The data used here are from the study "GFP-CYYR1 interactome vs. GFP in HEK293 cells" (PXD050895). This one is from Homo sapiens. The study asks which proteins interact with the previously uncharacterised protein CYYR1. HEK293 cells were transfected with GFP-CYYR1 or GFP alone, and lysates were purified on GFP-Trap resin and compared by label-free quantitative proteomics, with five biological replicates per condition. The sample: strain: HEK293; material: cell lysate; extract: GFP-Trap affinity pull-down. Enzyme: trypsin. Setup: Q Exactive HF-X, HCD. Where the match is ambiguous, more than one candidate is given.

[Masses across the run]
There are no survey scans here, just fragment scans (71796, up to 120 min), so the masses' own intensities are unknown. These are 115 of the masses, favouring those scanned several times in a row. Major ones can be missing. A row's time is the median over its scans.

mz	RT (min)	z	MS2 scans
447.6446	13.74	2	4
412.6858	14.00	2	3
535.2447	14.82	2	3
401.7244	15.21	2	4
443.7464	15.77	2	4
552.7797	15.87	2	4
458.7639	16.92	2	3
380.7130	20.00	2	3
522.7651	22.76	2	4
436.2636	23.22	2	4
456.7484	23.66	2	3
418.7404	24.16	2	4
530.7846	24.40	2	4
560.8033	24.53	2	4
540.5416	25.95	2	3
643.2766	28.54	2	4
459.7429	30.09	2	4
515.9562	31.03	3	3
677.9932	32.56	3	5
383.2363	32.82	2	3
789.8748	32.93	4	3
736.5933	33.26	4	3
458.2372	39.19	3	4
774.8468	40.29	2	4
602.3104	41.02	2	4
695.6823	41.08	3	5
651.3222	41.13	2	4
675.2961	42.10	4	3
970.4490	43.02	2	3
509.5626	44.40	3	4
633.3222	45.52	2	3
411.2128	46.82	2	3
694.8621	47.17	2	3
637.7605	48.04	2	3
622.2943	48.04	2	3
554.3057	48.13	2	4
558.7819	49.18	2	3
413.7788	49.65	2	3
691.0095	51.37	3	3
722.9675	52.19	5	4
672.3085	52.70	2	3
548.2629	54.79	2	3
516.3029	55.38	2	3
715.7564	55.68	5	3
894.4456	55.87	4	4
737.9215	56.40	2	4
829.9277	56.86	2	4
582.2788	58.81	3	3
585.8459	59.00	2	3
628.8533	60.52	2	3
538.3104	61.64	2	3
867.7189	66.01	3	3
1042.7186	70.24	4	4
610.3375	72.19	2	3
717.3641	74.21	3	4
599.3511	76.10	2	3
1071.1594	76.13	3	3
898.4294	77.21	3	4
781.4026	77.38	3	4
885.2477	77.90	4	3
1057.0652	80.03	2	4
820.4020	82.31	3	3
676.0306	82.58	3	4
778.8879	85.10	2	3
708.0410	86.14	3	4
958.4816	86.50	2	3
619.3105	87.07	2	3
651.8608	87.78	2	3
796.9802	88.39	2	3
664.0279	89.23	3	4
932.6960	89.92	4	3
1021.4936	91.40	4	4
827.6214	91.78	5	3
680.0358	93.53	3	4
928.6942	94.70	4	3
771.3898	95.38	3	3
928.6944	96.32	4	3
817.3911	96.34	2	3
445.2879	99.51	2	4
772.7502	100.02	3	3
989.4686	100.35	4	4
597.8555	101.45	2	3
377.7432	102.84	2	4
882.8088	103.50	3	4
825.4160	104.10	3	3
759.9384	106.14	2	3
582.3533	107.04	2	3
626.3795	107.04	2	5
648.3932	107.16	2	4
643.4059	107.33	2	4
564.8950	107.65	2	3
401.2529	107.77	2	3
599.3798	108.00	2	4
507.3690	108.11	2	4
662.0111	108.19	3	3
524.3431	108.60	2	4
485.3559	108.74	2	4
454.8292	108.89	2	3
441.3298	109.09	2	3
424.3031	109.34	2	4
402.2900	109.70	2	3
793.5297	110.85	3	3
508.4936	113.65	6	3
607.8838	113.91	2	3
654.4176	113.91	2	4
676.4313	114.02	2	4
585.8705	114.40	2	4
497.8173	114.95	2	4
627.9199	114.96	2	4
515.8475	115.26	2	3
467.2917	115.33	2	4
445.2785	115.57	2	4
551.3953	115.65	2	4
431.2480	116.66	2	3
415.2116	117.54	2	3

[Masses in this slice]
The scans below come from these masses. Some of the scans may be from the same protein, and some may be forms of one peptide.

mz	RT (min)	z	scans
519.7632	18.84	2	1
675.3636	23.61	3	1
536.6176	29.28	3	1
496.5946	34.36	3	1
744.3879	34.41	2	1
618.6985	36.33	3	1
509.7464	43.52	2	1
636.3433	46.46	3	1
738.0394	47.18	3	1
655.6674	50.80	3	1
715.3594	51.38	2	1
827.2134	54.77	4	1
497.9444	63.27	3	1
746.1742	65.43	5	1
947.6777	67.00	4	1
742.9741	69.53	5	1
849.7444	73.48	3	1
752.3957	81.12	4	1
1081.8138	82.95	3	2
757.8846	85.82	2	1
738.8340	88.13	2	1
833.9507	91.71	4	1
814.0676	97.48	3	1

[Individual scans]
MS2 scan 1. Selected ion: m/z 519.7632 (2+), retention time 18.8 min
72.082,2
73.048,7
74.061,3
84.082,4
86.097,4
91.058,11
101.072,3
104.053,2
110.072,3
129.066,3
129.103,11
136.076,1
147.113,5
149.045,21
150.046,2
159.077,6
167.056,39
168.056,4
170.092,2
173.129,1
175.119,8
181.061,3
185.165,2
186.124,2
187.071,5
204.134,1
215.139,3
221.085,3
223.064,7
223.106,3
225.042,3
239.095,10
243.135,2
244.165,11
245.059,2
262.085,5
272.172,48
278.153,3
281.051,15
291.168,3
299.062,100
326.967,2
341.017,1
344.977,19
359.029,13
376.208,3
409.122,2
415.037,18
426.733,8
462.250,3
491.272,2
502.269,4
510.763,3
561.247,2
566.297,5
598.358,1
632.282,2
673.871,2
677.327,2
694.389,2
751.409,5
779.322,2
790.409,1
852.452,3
Putative IDs:
1. DATGKEVYR	90%
Protein: Glycine dehydrogenase (decarboxylating), mitochondrial (GLDC, P23378)
Fragment assignments: immonium V = 72.082 | immonium T = 74.061 | immonium K-NH3 = 84.082 | immonium Y = 136.076 | a2+ = 159.077 | y1+ = 175.119 | b2+ = 187.071 | y6++ = 376.208 | y7++ = 426.733 | y8++ = 462.250 | precursor-H2O++ = 510.763 | y4+ = 566.297 | y5+ = 694.389 | y6+ = 751.409 | y7+ = 852.452

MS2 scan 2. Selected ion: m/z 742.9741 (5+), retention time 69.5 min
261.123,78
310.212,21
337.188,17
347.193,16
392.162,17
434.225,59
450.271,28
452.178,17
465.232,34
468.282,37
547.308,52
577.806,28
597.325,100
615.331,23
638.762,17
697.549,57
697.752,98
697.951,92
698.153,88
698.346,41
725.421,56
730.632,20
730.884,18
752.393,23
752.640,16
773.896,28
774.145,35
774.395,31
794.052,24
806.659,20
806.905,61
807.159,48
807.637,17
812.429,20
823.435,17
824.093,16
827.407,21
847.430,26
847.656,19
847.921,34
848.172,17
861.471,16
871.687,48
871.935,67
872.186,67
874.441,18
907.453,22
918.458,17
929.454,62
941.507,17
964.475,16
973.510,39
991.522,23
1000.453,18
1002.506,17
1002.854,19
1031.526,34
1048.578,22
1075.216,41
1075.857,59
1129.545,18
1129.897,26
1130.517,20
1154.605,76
Putative IDs:
1. INPYMSSPCHIEMILTEKEQIVPKPEEEVAQK	90%
Protein: Large ribosomal subunit protein uL22 (RPL17, P18621)
Fragment assignments: y8++ = 465.232 | y10++ = 577.806 | y30^5 = 697.549 | y30^5 M+1 = 697.752 | y30^5 M+2 = 697.951 | y30^5 M+3 = 698.153 | y14++ = 812.429 | y21+++ = 823.435 | y8+ = 929.454 | y25+++ = 973.510 | y17++ = 991.522 | y26+++ = 1002.506 | y27+++ = 1031.526 | y28+++ = 1075.216 | y29+++ = 1129.545 | y10+ = 1154.605

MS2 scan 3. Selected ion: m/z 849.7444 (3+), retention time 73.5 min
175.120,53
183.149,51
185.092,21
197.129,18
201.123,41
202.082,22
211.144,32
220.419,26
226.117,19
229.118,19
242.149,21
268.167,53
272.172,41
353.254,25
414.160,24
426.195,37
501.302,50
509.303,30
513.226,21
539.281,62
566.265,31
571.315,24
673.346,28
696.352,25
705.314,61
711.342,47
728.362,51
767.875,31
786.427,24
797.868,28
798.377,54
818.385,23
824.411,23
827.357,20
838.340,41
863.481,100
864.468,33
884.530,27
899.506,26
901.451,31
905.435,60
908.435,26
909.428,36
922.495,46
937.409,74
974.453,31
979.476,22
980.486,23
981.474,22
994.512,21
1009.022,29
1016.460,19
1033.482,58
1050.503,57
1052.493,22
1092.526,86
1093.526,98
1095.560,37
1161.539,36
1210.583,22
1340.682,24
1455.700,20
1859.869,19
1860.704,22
Putative IDs:
1. KGPPLGGGEGEAESADTMPFVMLTR	90%
Protein: Regulator of nonsense transcripts 2 (UPF2, Q9HAU5)
Fragment assignments: y1+ = 175.120 | y9-H2O++ = 539.281 | y7+ = 863.481 | b11+ = 979.476 | b11+ M+1 = 980.486 | y8+ = 994.512 | b12-NH3+ = 1033.482 | b12+ = 1050.503 | y9+ = 1095.560 | b13-H2O+ = 1161.539 | y10+ = 1210.583

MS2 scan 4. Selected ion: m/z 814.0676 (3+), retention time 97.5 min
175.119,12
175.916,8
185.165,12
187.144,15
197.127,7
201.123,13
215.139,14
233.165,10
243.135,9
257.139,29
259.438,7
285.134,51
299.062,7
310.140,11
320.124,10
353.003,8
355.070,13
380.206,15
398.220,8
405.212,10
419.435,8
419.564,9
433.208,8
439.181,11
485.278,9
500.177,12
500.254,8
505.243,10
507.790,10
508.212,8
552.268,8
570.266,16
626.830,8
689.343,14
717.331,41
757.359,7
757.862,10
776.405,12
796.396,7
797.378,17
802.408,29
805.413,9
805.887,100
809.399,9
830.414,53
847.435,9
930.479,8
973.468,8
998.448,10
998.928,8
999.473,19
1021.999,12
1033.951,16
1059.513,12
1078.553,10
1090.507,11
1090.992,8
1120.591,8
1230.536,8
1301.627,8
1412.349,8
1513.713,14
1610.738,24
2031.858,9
Putative IDs:
1. HFIGDFLPPDELEKFMETFK	90%
Protein: SURP and G-patch domain-containing protein 1 (SUGP1, Q8IWZ8)
Fragment assignments: int EL-CO = 215.139 | int EL = 243.135 | a2+ = 257.139 | b2+ = 285.134 | int PPD = 310.140 | int GDF = 320.124 | b3-H2O+ = 380.206 | b3+ = 398.220 | int EKF = 405.212 | int FIGD = 433.208 | int PPDE = 439.181 | b5+ = 570.266 | b6+ = 717.331 | y12++ = 757.359 | y12++ M+1 = 757.862 | y13-NH3++ = 797.378 | y13++ = 805.887 | b7+ = 830.414 | y7+ = 930.479 | y17++ = 1021.999 | y8+ = 1059.513 | y10+ = 1301.627 | y12+ = 1513.713

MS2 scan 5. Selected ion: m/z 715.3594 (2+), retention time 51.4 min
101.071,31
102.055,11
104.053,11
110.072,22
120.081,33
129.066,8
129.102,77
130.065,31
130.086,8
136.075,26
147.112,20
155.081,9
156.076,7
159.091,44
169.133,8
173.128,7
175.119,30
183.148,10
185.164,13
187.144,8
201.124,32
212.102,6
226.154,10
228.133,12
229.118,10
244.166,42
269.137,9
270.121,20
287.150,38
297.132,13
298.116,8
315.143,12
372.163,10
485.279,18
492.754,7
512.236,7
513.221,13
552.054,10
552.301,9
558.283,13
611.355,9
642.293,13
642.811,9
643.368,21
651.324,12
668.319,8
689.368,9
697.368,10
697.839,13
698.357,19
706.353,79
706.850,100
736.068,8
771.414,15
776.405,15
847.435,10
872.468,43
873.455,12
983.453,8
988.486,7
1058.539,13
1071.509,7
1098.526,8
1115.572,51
Putative IDs:
1. QWGWTQGRWPK	99%
Protein: Large ribosomal subunit protein uL22 (RPL17, P18621)
Fragment assignments: a1+ = 101.071 | y1-H2O+ = 129.102 | y1-NH3+ = 130.086 | y1+ = 147.112 | immonium W = 159.091 | y2-H2O+ = 226.154 | y2+ = 244.166 | a2+ = 287.150 | b2-H2O+ = 297.132 | b2-NH3+ = 298.116 | b2+ = 315.143 | b3+ = 372.163 | y9++ = 558.283 | b10++ = 642.293 | y10-NH3++ = 642.811 | y5+ = 643.368 | y10++ = 651.324 | precursor-H2O++ = 706.353 | precursor-NH3++ = 706.850 | y6+ = 771.414 | y7+ = 872.468 | b8-NH3+ = 983.453 | y8+ = 1058.539 | y9-NH3+ = 1098.526 | y9+ = 1115.572

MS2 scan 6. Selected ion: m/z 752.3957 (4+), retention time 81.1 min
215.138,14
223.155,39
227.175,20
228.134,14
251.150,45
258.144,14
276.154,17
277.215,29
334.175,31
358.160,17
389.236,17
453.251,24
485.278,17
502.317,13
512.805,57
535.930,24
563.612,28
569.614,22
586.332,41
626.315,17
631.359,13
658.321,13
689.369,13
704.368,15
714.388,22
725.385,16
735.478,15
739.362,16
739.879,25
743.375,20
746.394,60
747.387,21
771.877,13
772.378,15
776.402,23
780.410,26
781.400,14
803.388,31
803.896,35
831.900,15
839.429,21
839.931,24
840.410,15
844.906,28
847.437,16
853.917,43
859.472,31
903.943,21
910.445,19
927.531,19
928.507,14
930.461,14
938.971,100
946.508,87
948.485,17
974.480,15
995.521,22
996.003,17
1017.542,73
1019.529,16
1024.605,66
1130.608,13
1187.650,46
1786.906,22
Putative IDs:
1. HIGPGDKDQREMLQTLGLASIDELIEK	99%
Protein: Glycine dehydrogenase (decarboxylating), mitochondrial (GLDC, P23378)
Fragment assignments: int TL = 215.138 | a2+ = 223.155 | int LI = 227.175 | b2+ = 251.150 | y2-H2O+ = 258.144 | y2+ = 276.154 | int IDE = 358.160 | y3+ = 389.236 | y4+ = 502.317 | b14+++ = 535.930 | b15+++ = 569.614 | b17+++ = 626.315 | y5+ = 631.359 | b13++ = 739.362 | y6+ = 746.394 | b14++ = 803.388 | b14++ M+1 = 803.896 | b15-H2O++ = 844.906 | b15++ = 853.917 | y7+ = 859.472 | b16++ = 910.445 | y8-H2O+ = 928.507 | b17++ = 938.971 | y8+ = 946.508 | b18++ = 995.521 | y9+ = 1017.542 | y10+ = 1130.608 | y11+ = 1187.650

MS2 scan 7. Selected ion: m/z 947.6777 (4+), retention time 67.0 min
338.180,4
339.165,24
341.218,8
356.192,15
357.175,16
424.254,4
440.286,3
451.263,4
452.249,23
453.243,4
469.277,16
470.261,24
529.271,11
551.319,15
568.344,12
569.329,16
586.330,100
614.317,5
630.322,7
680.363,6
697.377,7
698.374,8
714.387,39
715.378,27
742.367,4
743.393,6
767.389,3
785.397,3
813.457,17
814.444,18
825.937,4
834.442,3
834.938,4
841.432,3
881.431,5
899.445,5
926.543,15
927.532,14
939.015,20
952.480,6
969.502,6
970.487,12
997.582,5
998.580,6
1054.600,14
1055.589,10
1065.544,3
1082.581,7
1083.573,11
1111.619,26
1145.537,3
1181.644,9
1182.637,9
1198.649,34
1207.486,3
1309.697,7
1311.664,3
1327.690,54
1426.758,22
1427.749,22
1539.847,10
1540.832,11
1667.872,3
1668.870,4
Putative IDs:
1. MKNDESNKENSSEMDYLENATVIDESALTPEQR	60%
Protein: Terminal uridylyltransferase 4 (TUT4, Q5TAX3), if the peptide is right
Fragment assignments: y4+ = 529.271 | y5+ = 630.322 | y6+ = 743.393 | y7+ = 814.444 | y10+ = 1145.537 | b21-NH3++ = 1207.486

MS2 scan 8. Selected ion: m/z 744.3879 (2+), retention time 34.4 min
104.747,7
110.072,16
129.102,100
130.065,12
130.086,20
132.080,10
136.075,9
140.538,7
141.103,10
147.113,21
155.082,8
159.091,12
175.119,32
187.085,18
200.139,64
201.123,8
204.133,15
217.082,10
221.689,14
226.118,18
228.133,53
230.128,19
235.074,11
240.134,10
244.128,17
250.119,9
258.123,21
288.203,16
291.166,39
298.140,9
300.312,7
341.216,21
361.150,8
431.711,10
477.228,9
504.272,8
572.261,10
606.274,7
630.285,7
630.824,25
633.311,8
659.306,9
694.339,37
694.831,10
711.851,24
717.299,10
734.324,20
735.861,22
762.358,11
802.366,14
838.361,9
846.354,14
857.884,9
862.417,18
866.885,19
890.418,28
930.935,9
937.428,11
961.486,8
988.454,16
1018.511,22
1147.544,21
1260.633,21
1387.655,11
Putative IDs:
1. NILEKQEESELR	99%
Protein: Terminal uridylyltransferase 4 (TUT4, Q5TAX3)
Fragment assignments: y1+ = 175.119 | a2+ = 200.139 | b2+ = 228.133 | y2+ = 288.203 | b3+ = 341.216 | y4+ = 504.272 | y10++ = 630.824 | y5+ = 633.311 | precursor-NH3++ = 735.861 | y6+ = 762.358 | y7+ = 890.418 | y8+ = 1018.511 | y9+ = 1147.544 | y10+ = 1260.633
Likely co-fragmented peptide: AWDKESEPAEEVKQEADSGK (3+), giving y1+ = 147.113 | y2+ = 204.133 | b2+ = 258.123 | y3+ = 291.166 | y5+ = 477.228 | y6+ = 606.274 | b5+ = 630.285 | y7+ = 734.324 | b7+ = 846.354 | y8+ = 862.417 | y9+ = 961.486 | y13+ = 1387.655

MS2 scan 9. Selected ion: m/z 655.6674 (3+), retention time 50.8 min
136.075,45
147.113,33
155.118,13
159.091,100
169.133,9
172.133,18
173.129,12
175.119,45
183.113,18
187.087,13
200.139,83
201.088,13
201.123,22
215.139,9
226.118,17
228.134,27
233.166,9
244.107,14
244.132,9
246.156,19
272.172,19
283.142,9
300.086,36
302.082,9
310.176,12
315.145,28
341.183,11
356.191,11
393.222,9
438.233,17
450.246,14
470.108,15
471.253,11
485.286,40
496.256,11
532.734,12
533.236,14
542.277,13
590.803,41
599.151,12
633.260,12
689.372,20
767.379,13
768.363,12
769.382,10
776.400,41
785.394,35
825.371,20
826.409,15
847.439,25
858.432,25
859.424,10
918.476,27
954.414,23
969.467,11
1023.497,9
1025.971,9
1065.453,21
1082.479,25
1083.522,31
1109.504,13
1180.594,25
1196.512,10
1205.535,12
Putative IDs:
1. AGWLDKNPPQGSYIYQK	90%
Protein: Arf-GAP with Rho-GAP domain, ANK repeat and PH domain-containing protein 1 (ARAP1, Q96P48)
Fragment assignments: immonium Y = 136.075 | y1+ = 147.113 | immonium W = 159.091 | int PQG = 283.142 | b3+ = 315.145 | y3+ = 438.233 | int LDKN = 471.253 | int PQGSY = 533.236 | y9++ = 542.277 | y10++ = 590.803 | b7-H2O+ = 767.379 | b7-NH3+ = 768.363 | y13++ = 769.382 | b7+ = 785.394 | y7+ = 858.432 | y8-NH3+ = 969.467 | y10+ = 1180.594

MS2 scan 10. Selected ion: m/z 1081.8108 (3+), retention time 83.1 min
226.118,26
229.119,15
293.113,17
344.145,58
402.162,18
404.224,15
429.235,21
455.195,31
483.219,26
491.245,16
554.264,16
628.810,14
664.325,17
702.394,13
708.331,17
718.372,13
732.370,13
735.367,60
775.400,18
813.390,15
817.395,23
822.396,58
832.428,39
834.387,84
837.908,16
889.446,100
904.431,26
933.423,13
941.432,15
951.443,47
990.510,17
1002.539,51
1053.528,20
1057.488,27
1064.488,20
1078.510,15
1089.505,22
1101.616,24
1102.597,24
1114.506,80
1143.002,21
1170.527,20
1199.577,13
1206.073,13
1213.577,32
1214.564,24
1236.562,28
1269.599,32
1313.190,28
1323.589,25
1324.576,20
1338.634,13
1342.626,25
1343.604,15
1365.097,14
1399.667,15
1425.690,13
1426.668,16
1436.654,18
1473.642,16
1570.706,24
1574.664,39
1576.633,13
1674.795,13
Putative IDs:
1. IDDIYGDQHLVCTCPPMEVYESPFSEQK	99%
Protein: Glycine dehydrogenase (decarboxylating), mitochondrial (GLDC, P23378)
Fragment assignments: b2+ = 229.119 | b3+ = 344.145 | int PPME = 455.195 | y4+ = 491.245 | int PPMEV = 554.264 | y6+ = 735.367 | y7+ = 822.396 | y14++ = 834.387 | y8-H2O+ = 933.423 | y8+ = 951.443 | y9+ = 1114.506 | b10+ = 1170.527 | y10+ = 1213.577 | b11+ = 1269.599 | y11+ = 1342.626 | b13+ = 1473.642 | y13+ = 1570.706

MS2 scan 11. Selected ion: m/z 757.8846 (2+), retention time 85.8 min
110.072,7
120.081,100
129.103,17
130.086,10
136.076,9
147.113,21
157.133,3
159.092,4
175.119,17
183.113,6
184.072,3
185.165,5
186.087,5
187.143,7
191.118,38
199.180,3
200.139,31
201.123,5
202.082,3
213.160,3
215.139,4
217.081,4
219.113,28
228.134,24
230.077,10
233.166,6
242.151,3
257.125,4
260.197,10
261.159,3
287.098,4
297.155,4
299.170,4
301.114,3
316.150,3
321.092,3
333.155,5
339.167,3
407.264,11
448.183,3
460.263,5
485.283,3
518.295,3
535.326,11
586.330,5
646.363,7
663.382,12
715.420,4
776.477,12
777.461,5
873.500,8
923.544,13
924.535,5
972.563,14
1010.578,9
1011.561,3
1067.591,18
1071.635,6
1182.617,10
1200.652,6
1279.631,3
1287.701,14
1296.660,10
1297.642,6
Putative IDs:
1. FANDGSFLQQFLK	99%
Protein: SURP and G-patch domain-containing protein 1 (SUGP1, Q8IWZ8)
Fragment assignments: immonium F = 120.081 | y1-H2O+ = 129.103 | y1-NH3+ = 130.086 | y1+ = 147.113 | int AN = 186.087 | a2+ = 191.118 | int ND-CO = 202.082 | b2+ = 219.113 | int ND = 230.077 | int FL-CO = 233.166 | int LQ = 242.151 | int QQ = 257.125 | y2+ = 260.197 | int FL = 261.159 | int NDG = 287.098 | int AND = 301.114 | b3+ = 333.155 | y3+ = 407.264 | b4+ = 448.183 | y4-NH3+ = 518.295 | y4+ = 535.326 | y5-NH3+ = 646.363 | y5+ = 663.382 | y7+ = 923.544 | y8+ = 1010.578 | y9+ = 1067.591 | y10+ = 1182.617 | y11-NH3+ = 1279.631 | y11+ = 1296.660

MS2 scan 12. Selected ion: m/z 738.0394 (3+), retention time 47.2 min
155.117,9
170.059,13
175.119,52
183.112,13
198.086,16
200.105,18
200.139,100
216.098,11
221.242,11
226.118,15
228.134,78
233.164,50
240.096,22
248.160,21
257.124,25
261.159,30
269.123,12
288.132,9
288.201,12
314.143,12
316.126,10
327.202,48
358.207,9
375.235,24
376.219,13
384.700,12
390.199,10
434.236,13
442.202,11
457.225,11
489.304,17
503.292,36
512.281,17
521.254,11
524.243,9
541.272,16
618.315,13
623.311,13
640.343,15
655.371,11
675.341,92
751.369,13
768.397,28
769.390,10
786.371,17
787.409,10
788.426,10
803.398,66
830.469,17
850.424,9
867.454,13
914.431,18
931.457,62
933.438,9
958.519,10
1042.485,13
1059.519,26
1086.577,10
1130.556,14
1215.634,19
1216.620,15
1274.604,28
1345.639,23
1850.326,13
Putative IDs:
1. NLVNAQQVAGSAQQQGDQSIR	99%
Protein: Terminal uridylyltransferase 4 (TUT4, Q5TAX3)
Fragment assignments: y1+ = 175.119 | int QS-H2O = 198.086 | a2+ = 200.139 | int QS = 216.098 | b2+ = 228.134 | int QQ = 257.124 | y2+ = 288.201 | int NAQ = 314.143 | b3+ = 327.202 | y3-NH3+ = 358.207 | y3+ = 375.235 | int NAQQ = 442.202 | y8-H2O++ = 457.225 | y4+ = 503.292 | b5+ = 512.281 | y9-H2O++ = 521.254 | y5+ = 618.315 | b6-NH3+ = 623.311 | b6+ = 640.343 | y6+ = 675.341 | b7-NH3+ = 751.369 | b7+ = 768.397 | y7-NH3+ = 786.371 | y7+ = 803.398 | y8-NH3+ = 914.431 | y8+ = 931.457 | y9-NH3+ = 1042.485 | y9+ = 1059.519 | y10+ = 1130.556 | y12+ = 1274.604 | y13+ = 1345.639

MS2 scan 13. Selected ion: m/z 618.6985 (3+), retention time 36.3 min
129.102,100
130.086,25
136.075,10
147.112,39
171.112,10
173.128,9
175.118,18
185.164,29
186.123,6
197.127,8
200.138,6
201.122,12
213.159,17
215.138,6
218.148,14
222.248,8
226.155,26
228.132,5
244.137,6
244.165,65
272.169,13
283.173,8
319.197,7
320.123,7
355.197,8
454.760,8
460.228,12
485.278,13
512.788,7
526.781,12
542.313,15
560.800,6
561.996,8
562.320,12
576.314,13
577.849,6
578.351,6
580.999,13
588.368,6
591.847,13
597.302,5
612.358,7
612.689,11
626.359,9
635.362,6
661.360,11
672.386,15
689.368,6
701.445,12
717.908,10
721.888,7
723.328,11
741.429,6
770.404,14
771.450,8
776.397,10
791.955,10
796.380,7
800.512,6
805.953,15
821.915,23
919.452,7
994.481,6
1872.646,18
Putative IDs:
1. IGPKKPLPDHVSIVEPK	99%
Protein: Small ribosomal subunit protein uS3 (RPS3, P23396)
Fragment assignments: y1-H2O+ = 129.102 | y1-NH3+ = 130.086 | y1+ = 147.112 | b2+ = 171.112 | y2-H2O+ = 226.155 | y4-NH3++ = 228.132 | y2+ = 244.165 | int GPK = 283.173 | y3-H2O+ = 355.197 | y8++ = 454.760 | b10++ = 542.313 | y10++ = 560.800 | y15+++ = 561.996 | y16+++ = 580.999 | b11++ = 591.847 | precursor-H2O+++ = 612.689 | b12-H2O++ = 626.359 | b12++ = 635.362 | y6+ = 672.386 | b14++ = 741.429 | y7+ = 771.450 | b15++ = 805.953

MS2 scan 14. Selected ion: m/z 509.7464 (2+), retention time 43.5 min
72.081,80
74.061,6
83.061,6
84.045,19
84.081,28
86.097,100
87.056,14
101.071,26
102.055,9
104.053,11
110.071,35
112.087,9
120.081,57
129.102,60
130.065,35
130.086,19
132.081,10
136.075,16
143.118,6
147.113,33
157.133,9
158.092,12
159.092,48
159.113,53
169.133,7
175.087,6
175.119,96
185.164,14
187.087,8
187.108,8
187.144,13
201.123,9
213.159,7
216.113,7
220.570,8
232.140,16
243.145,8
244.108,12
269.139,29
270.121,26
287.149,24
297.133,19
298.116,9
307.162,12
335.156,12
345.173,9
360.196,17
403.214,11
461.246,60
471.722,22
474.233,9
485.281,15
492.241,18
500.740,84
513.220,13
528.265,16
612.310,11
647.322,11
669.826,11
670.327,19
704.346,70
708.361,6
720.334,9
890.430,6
Relative to scan 5, the neutral mass is about 411.23 Da lighter. Shifted by that mass: that scan's y5+ to 232.140 (y2+ here), y6+ to 360.196 (y3+ here), y7+ to 461.246 (y4+ here), y8+ to 647.322 (y5+ here), y9+ to 704.346 (y6+ here).
Putative IDs:
1. QWGWTQGR	99%
Protein: Large ribosomal subunit protein uL22 (RPL17, P18621)
Fragment assignments: immonium T = 74.061 | immonium Q-NH3 = 84.045 | a1+ = 101.071 | immonium R-NH3 = 112.087 | y1-NH3+ = 158.092 | immonium W = 159.092 | y1+ = 175.119 | y2+ = 232.140 | a2+ = 287.149 | b2-H2O+ = 297.133 | b2-NH3+ = 298.116 | y3+ = 360.196 | y4+ = 461.246 | precursor-H2O++ = 500.740 | y5+ = 647.322 | y6+ = 704.346 | y7+ = 890.430

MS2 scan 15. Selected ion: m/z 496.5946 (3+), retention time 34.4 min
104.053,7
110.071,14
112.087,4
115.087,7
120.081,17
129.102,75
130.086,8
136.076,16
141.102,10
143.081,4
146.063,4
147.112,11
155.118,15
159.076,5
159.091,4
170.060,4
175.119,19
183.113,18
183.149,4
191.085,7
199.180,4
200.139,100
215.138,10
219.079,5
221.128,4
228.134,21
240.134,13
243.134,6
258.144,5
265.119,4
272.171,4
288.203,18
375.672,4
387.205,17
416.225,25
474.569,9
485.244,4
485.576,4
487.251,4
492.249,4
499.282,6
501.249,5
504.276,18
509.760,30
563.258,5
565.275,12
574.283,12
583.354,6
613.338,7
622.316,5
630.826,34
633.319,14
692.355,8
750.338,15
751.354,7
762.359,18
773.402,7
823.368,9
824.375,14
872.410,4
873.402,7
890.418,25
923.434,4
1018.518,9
Same neutral mass as scan 8, at another charge and at about the same time. Shared peaks include scan 8's y1+, y2+, y4+, y5+, y6+, y7+, y8+ and y10++.
Putative IDs:
1. NILEKQEESELR	99%
Protein: Terminal uridylyltransferase 4 (TUT4, Q5TAX3)
Fragment assignments: immonium R-NH3 = 112.087 | y1+ = 175.119 | a2+ = 200.139 | int LE-CO = 215.138 | b2+ = 228.134 | int EK-H2O = 240.134 | int LE = 243.134 | int EK = 258.144 | y2+ = 288.203 | y4-NH3+ = 487.251 | y8-NH3++ = 501.249 | y4+ = 504.276 | y8++ = 509.760 | y9-H2O++ = 565.275 | y9++ = 574.283 | y10-NH3++ = 622.316 | y10++ = 630.826 | y5+ = 633.319 | y6+ = 762.359 | y7-H2O+ = 872.410 | y7-NH3+ = 873.402 | y7+ = 890.418 | y8+ = 1018.518

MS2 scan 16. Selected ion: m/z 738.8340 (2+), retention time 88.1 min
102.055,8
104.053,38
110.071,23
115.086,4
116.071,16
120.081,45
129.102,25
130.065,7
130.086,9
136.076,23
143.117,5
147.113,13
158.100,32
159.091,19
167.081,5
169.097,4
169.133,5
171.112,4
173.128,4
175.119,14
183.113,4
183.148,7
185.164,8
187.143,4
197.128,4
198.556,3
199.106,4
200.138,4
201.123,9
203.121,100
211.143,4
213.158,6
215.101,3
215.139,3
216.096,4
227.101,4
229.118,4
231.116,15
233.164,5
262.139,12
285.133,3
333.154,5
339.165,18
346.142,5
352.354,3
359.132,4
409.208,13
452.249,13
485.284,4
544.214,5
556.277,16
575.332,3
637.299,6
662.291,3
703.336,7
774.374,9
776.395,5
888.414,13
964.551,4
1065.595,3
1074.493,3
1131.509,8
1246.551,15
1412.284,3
Putative IDs:
1. MVDGWNAFFFDK	99%
Protein: Terminal uridylyltransferase 4 (TUT4, Q5TAX3)
Fragment assignments: immonium M = 104.053 | immonium F = 120.081 | y1-H2O+ = 129.102 | y1-NH3+ = 130.086 | y1+ = 147.113 | immonium W = 159.091 | a2+ = 203.121 | int VD = 215.101 | b2+ = 231.116 | y2+ = 262.139 | int NAF = 333.154 | b3+ = 346.142 | int DGW = 359.132 | y3+ = 409.208 | y4+ = 556.277 | y5+ = 703.336 | y6+ = 774.374 | y7+ = 888.414 | y8+ = 1074.493 | y9+ = 1131.509 | y10+ = 1246.551

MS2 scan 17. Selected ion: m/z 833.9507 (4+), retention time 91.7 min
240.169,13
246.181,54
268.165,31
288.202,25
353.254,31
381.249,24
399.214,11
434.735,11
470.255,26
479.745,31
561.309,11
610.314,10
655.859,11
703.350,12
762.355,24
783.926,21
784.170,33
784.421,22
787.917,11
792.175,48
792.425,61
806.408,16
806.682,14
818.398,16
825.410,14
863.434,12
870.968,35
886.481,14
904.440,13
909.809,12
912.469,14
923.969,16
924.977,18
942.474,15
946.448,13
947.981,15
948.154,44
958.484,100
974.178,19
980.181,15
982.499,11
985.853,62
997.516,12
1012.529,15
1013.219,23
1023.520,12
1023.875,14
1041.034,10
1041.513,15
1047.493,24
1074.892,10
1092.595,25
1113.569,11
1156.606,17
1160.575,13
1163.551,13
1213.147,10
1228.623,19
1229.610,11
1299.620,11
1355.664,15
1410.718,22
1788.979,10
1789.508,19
Putative IDs:
1. SLPPPSPAHLAALSVAVIELAKEHGITDDDLR	90%
Protein: Terminal uridylyltransferase 4 (TUT4, Q5TAX3)
Fragment assignments: y2+ = 288.202 | b6-H2O+ = 561.309 | y14++ = 806.408 | y25+++ = 886.481 | y8+ = 904.440 | y16++ = 912.469 | y17++ = 947.981 | y28+++ = 980.181 | y18++ = 997.516 | y29+++ = 1012.529 | y19++ = 1041.034 | y9+ = 1041.513

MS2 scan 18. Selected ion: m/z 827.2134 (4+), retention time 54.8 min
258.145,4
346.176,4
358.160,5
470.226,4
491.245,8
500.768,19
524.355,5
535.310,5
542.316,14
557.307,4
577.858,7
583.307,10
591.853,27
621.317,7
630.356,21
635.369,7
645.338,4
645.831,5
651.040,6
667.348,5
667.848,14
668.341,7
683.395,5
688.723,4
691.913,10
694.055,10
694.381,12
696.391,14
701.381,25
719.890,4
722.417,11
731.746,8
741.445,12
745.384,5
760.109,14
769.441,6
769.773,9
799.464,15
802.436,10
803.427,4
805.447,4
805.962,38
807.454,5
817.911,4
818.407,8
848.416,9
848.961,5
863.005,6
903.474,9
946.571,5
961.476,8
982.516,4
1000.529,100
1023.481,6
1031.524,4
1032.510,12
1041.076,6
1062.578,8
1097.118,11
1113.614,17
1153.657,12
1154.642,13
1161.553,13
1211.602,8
Relative to scan 13, this peptide measures about 1451.75 Da heavier. The peaks in common include that scan's b10++, b11++, b12++, b14++ and b15++.
Putative IDs:
1. IGPKKPLPDHVSIVEPKDEILPTTPISEQK	99%
Protein: Small ribosomal subunit protein uS3 (RPS3, P23396)
Fragment assignments: y2-NH3+ = 258.145 | int DEI = 358.160 | int EPKD = 470.226 | y4+ = 491.245 | y9++ = 500.768 | b5+ = 524.355 | b10++ = 542.316 | y10++ = 557.307 | int PKDEI = 583.307 | b11++ = 591.853 | b12++ = 635.369 | b18+++ = 651.040 | b13-NH3++ = 683.395 | b13++ = 691.913 | b19+++ = 694.055 | int PKDEIL = 696.391 | y6+ = 701.381 | b20+++ = 731.746 | b14++ = 741.445 | b21+++ = 769.441 | b21+++ M+1 = 769.773 | y7+ = 802.436 | b15++ = 805.962 | y8+ = 903.474 | b9+ = 946.571 | y9-H2O+ = 982.516 | y9+ = 1000.529 | y19++ = 1062.578 | b20++ = 1097.118 | y10+ = 1113.614 | b21++ = 1153.657

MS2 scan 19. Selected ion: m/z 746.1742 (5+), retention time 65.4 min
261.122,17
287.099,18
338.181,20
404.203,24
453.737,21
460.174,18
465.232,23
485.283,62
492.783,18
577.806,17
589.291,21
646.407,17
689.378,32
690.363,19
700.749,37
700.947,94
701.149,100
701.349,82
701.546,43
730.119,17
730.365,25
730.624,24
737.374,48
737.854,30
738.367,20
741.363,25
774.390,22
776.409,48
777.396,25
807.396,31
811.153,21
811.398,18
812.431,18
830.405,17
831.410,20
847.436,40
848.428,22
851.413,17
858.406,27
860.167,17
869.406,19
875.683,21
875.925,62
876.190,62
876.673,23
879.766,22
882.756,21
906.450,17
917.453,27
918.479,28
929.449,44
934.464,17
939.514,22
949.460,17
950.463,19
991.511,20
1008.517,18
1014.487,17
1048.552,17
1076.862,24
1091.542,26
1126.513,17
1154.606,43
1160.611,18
Putative IDs:
1. INPYMSSPCHIEM[+15.9949]ILTEKEQIVPKPEEEVAQK	35%
2. INPYM[+15.9949]SSPCHIEMILTEKEQIVPKPEEEVAQK	25%
Protein: Large ribosomal subunit protein uL22 (RPL17, P18621), if the peptide is right
Fragment assignments for the first candidate: y8++ = 465.232 | y10++ = 577.806 | y30^5 = 700.749 | y30^5 M+1 = 700.947 | y30^5 M+2 = 701.149 | y30^5 M+3 = 701.349 | y14++ = 812.431 | b22+++ = 858.406 | y8+ = 929.449 | y17++ = 991.511 | y10+ = 1154.606

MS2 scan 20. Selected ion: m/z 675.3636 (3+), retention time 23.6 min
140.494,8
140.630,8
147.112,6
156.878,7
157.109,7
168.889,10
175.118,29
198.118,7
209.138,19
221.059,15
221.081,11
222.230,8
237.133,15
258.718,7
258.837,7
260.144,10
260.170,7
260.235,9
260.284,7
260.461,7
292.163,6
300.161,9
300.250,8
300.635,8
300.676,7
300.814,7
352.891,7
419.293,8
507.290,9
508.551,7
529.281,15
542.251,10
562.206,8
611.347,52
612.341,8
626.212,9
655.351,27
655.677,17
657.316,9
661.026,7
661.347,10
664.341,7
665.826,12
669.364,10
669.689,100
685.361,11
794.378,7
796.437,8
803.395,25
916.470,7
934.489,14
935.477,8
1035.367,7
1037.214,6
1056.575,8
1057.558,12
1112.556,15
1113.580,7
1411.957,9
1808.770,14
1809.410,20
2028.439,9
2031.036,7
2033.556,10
Putative IDs:
1. REFIQEPAKNRPGPQTR	90%
Protein: Protein arginine N-methyltransferase 5 (PRMT5, O14744)
Fragment assignments: y1-H2O+ = 157.109 | y1+ = 175.118 | b4-NH3+ = 529.281 | y11++ = 611.347 | y6+ = 655.351 | precursor-H2O+++ = 669.364 | precursor-NH3+++ = 669.689 | b11++ = 685.361 | y14++ = 796.437 | b6+ = 803.395 | b16-H2O++ = 916.470 | y16++ = 934.489

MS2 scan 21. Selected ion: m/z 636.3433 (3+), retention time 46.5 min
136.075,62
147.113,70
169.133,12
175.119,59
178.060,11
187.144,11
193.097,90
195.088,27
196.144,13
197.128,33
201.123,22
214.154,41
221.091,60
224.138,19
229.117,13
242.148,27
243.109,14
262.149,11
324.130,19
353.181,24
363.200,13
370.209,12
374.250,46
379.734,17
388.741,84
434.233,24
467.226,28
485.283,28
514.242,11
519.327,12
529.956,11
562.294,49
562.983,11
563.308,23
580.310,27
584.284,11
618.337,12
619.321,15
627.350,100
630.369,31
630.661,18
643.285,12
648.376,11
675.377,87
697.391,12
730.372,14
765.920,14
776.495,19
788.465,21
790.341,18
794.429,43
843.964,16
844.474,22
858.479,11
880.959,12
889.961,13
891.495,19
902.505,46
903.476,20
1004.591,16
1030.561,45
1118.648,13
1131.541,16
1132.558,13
Putative IDs:
1. GYVGHEFILDTRPFKK	99%
Protein: Glycine dehydrogenase (decarboxylating), mitochondrial (GLDC, P23378)
Fragment assignments: immonium Y = 136.075 | y1+ = 147.113 | a2+ = 193.097 | b2+ = 221.091 | int GHE = 324.130 | y6-H2O++ = 379.734 | y6++ = 388.741 | b5+ = 514.242 | y4+ = 519.327 | y13+++ = 529.956 | y14+++ = 562.983 | precursor-NH3+++ = 630.661 | b6+ = 643.285 | y11++ = 697.391 | y12++ = 765.920 | b7+ = 790.341 | y13++ = 794.429 | y14++ = 843.964 | b15++ = 880.959 | y7+ = 891.495 | y8+ = 1004.591 | b10+ = 1131.541
Likely co-fragmented peptide: QLQNIIQATSR (2+), giving y1+ = 175.119 | b2+ = 242.148 | y2+ = 262.149 | y3+ = 363.200 | b3+ = 370.209 | y4+ = 434.233 | y5+ = 562.294 | y6+ = 675.377 | y8+ = 902.505 | y9+ = 1030.561

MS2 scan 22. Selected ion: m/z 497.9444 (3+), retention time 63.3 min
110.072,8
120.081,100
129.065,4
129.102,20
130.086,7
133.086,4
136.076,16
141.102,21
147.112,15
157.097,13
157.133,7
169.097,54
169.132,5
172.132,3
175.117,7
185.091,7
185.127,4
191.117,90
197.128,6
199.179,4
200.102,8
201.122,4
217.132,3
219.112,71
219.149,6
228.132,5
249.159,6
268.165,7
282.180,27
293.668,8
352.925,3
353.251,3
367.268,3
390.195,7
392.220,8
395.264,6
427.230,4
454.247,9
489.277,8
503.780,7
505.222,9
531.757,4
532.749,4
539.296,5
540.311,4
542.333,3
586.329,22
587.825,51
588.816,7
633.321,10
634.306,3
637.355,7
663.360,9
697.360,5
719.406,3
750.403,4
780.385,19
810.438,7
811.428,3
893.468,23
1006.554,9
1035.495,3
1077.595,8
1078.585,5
Putative IDs:
1. AFVPAILFKDNEK	99%
Protein: Regulator of nonsense transcripts 2 (UPF2, Q9HAU5)
Fragment assignments: immonium F = 120.081 | y1-H2O+ = 129.102 | y1-NH3+ = 130.086 | int PA-CO = 141.102 | y1+ = 147.112 | int AI-CO = 157.133 | int PA = 169.097 | int VP-CO = 169.132 | int AI = 185.127 | a2+ = 191.117 | int VP = 197.128 | b2+ = 219.112 | int VPA = 268.165 | int PAI = 282.180 | y3+ = 390.195 | y10+++ = 392.220 | int PAIL = 395.264 | y8++ = 503.780 | y4+ = 505.222 | y9++ = 539.296 | int PAILF = 542.333 | y10++ = 587.825 | y5+ = 633.321 | y11++ = 637.355 | y6+ = 780.385 | y7+ = 893.468 | y8+ = 1006.554 | y9+ = 1077.595

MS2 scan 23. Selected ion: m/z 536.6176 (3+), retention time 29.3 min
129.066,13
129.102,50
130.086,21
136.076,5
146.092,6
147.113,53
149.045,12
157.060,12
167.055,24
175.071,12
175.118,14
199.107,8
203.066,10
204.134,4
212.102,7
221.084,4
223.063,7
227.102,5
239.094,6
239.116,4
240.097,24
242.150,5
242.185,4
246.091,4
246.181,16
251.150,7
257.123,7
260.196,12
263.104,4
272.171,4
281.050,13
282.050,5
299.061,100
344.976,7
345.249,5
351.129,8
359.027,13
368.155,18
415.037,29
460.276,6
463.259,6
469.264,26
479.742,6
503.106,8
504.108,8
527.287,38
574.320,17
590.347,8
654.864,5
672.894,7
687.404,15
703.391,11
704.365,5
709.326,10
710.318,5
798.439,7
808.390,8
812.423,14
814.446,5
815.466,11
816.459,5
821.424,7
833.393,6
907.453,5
Putative IDs:
1. SDPEGENIHAGLLKK	90%
Protein: Pyridoxal-dependent decarboxylase domain-containing protein 1 (PDXDC1, Q6P996)
Fragment assignments: y1-H2O+ = 129.102 | y1-NH3+ = 130.086 | y1+ = 147.113 | a2+ = 175.071 | b2+ = 203.066 | y13+++ = 469.264 | y11++ = 590.347 | y12++ = 654.864 | y13++ = 703.391

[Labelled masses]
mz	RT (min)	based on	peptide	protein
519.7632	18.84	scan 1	DATGKEVYR	GLDC
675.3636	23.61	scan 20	REFIQEPAKNRPGPQTR	PRMT5
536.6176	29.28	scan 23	SDPEGENIHAGLLKK	PDXDC1
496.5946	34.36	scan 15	NILEKQEESELR	TUT4
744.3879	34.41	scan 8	NILEKQEESELR	TUT4
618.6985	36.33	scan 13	IGPKKPLPDHVSIVEPK	RPS3
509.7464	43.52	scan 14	QWGWTQGR	RPL17
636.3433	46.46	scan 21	GYVGHEFILDTRPFKK	GLDC
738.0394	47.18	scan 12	NLVNAQQVAGSAQQQGDQSIR	TUT4
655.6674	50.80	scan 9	AGWLDKNPPQGSYIYQK	ARAP1
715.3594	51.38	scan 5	QWGWTQGRWPK	RPL17
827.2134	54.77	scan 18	IGPKKPLPDHVSIVEPKDEILPTTPISEQK	RPS3
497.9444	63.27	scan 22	AFVPAILFKDNEK	UPF2
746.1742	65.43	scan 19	INPYMSSPCHIEM[+15.9949]ILTEKEQIVPKPEEEVAQK (only a guess)	RPL17, if the peptide is right
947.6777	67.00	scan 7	MKNDESNKENSSEMDYLENATVIDESALTPEQR (uncertain)	TUT4, if the peptide is right
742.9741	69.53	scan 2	INPYMSSPCHIEMILTEKEQIVPKPEEEVAQK	RPL17
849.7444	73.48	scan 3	KGPPLGGGEGEAESADTMPFVMLTR	UPF2
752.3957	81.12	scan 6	HIGPGDKDQREMLQTLGLASIDELIEK	GLDC
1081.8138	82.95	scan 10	IDDIYGDQHLVCTCPPMEVYESPFSEQK	GLDC
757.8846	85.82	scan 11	FANDGSFLQQFLK	SUGP1
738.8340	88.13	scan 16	MVDGWNAFFFDK	TUT4
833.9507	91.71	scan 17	SLPPPSPAHLAALSVAVIELAKEHGITDDDLR	TUT4
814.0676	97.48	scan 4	HFIGDFLPPDELEKFMETFK	SUGP1

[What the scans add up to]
- Scans 1, 6, 10 and 21: 4 peptides of Glycine dehydrogenase (decarboxylating), mitochondrial (GLDC, P23378). These scans cover residues 67-93, 354-362, 857-872 and 989-1016 of its 1020 residues.
- Scans 2, 5 and 14: 3 peptides of Large ribosomal subunit protein uL22 (RPL17, P18621). These scans cover residues 75-85 and 136-167 of its 184 residues. Scan 19 may belong here too.
- Scans 3 and 22: 2 peptides of Regulator of nonsense transcripts 2 (UPF2, Q9HAU5). These scans cover residues 476-488 and 1152-1176 of its 1272 residues.
- Scans 4 and 11: 2 peptides of SURP and G-patch domain-containing protein 1 (SUGP1, Q8IWZ8). These scans cover residues 83-95 and 523-542 of its 645 residues.
- Scans 8, 12, 15, 16 and 17: 4 peptides of Terminal uridylyltransferase 4 (TUT4, Q5TAX3). These scans cover residues 331-374, 1156-1167 and 1393-1413 of its 1644 residues. Scan 7 may belong here too.
- Scans 13 and 18: 2 peptides of Small ribosomal subunit protein uS3 (RPS3, P23396). These scans cover residues 198-227 of its 243 residues.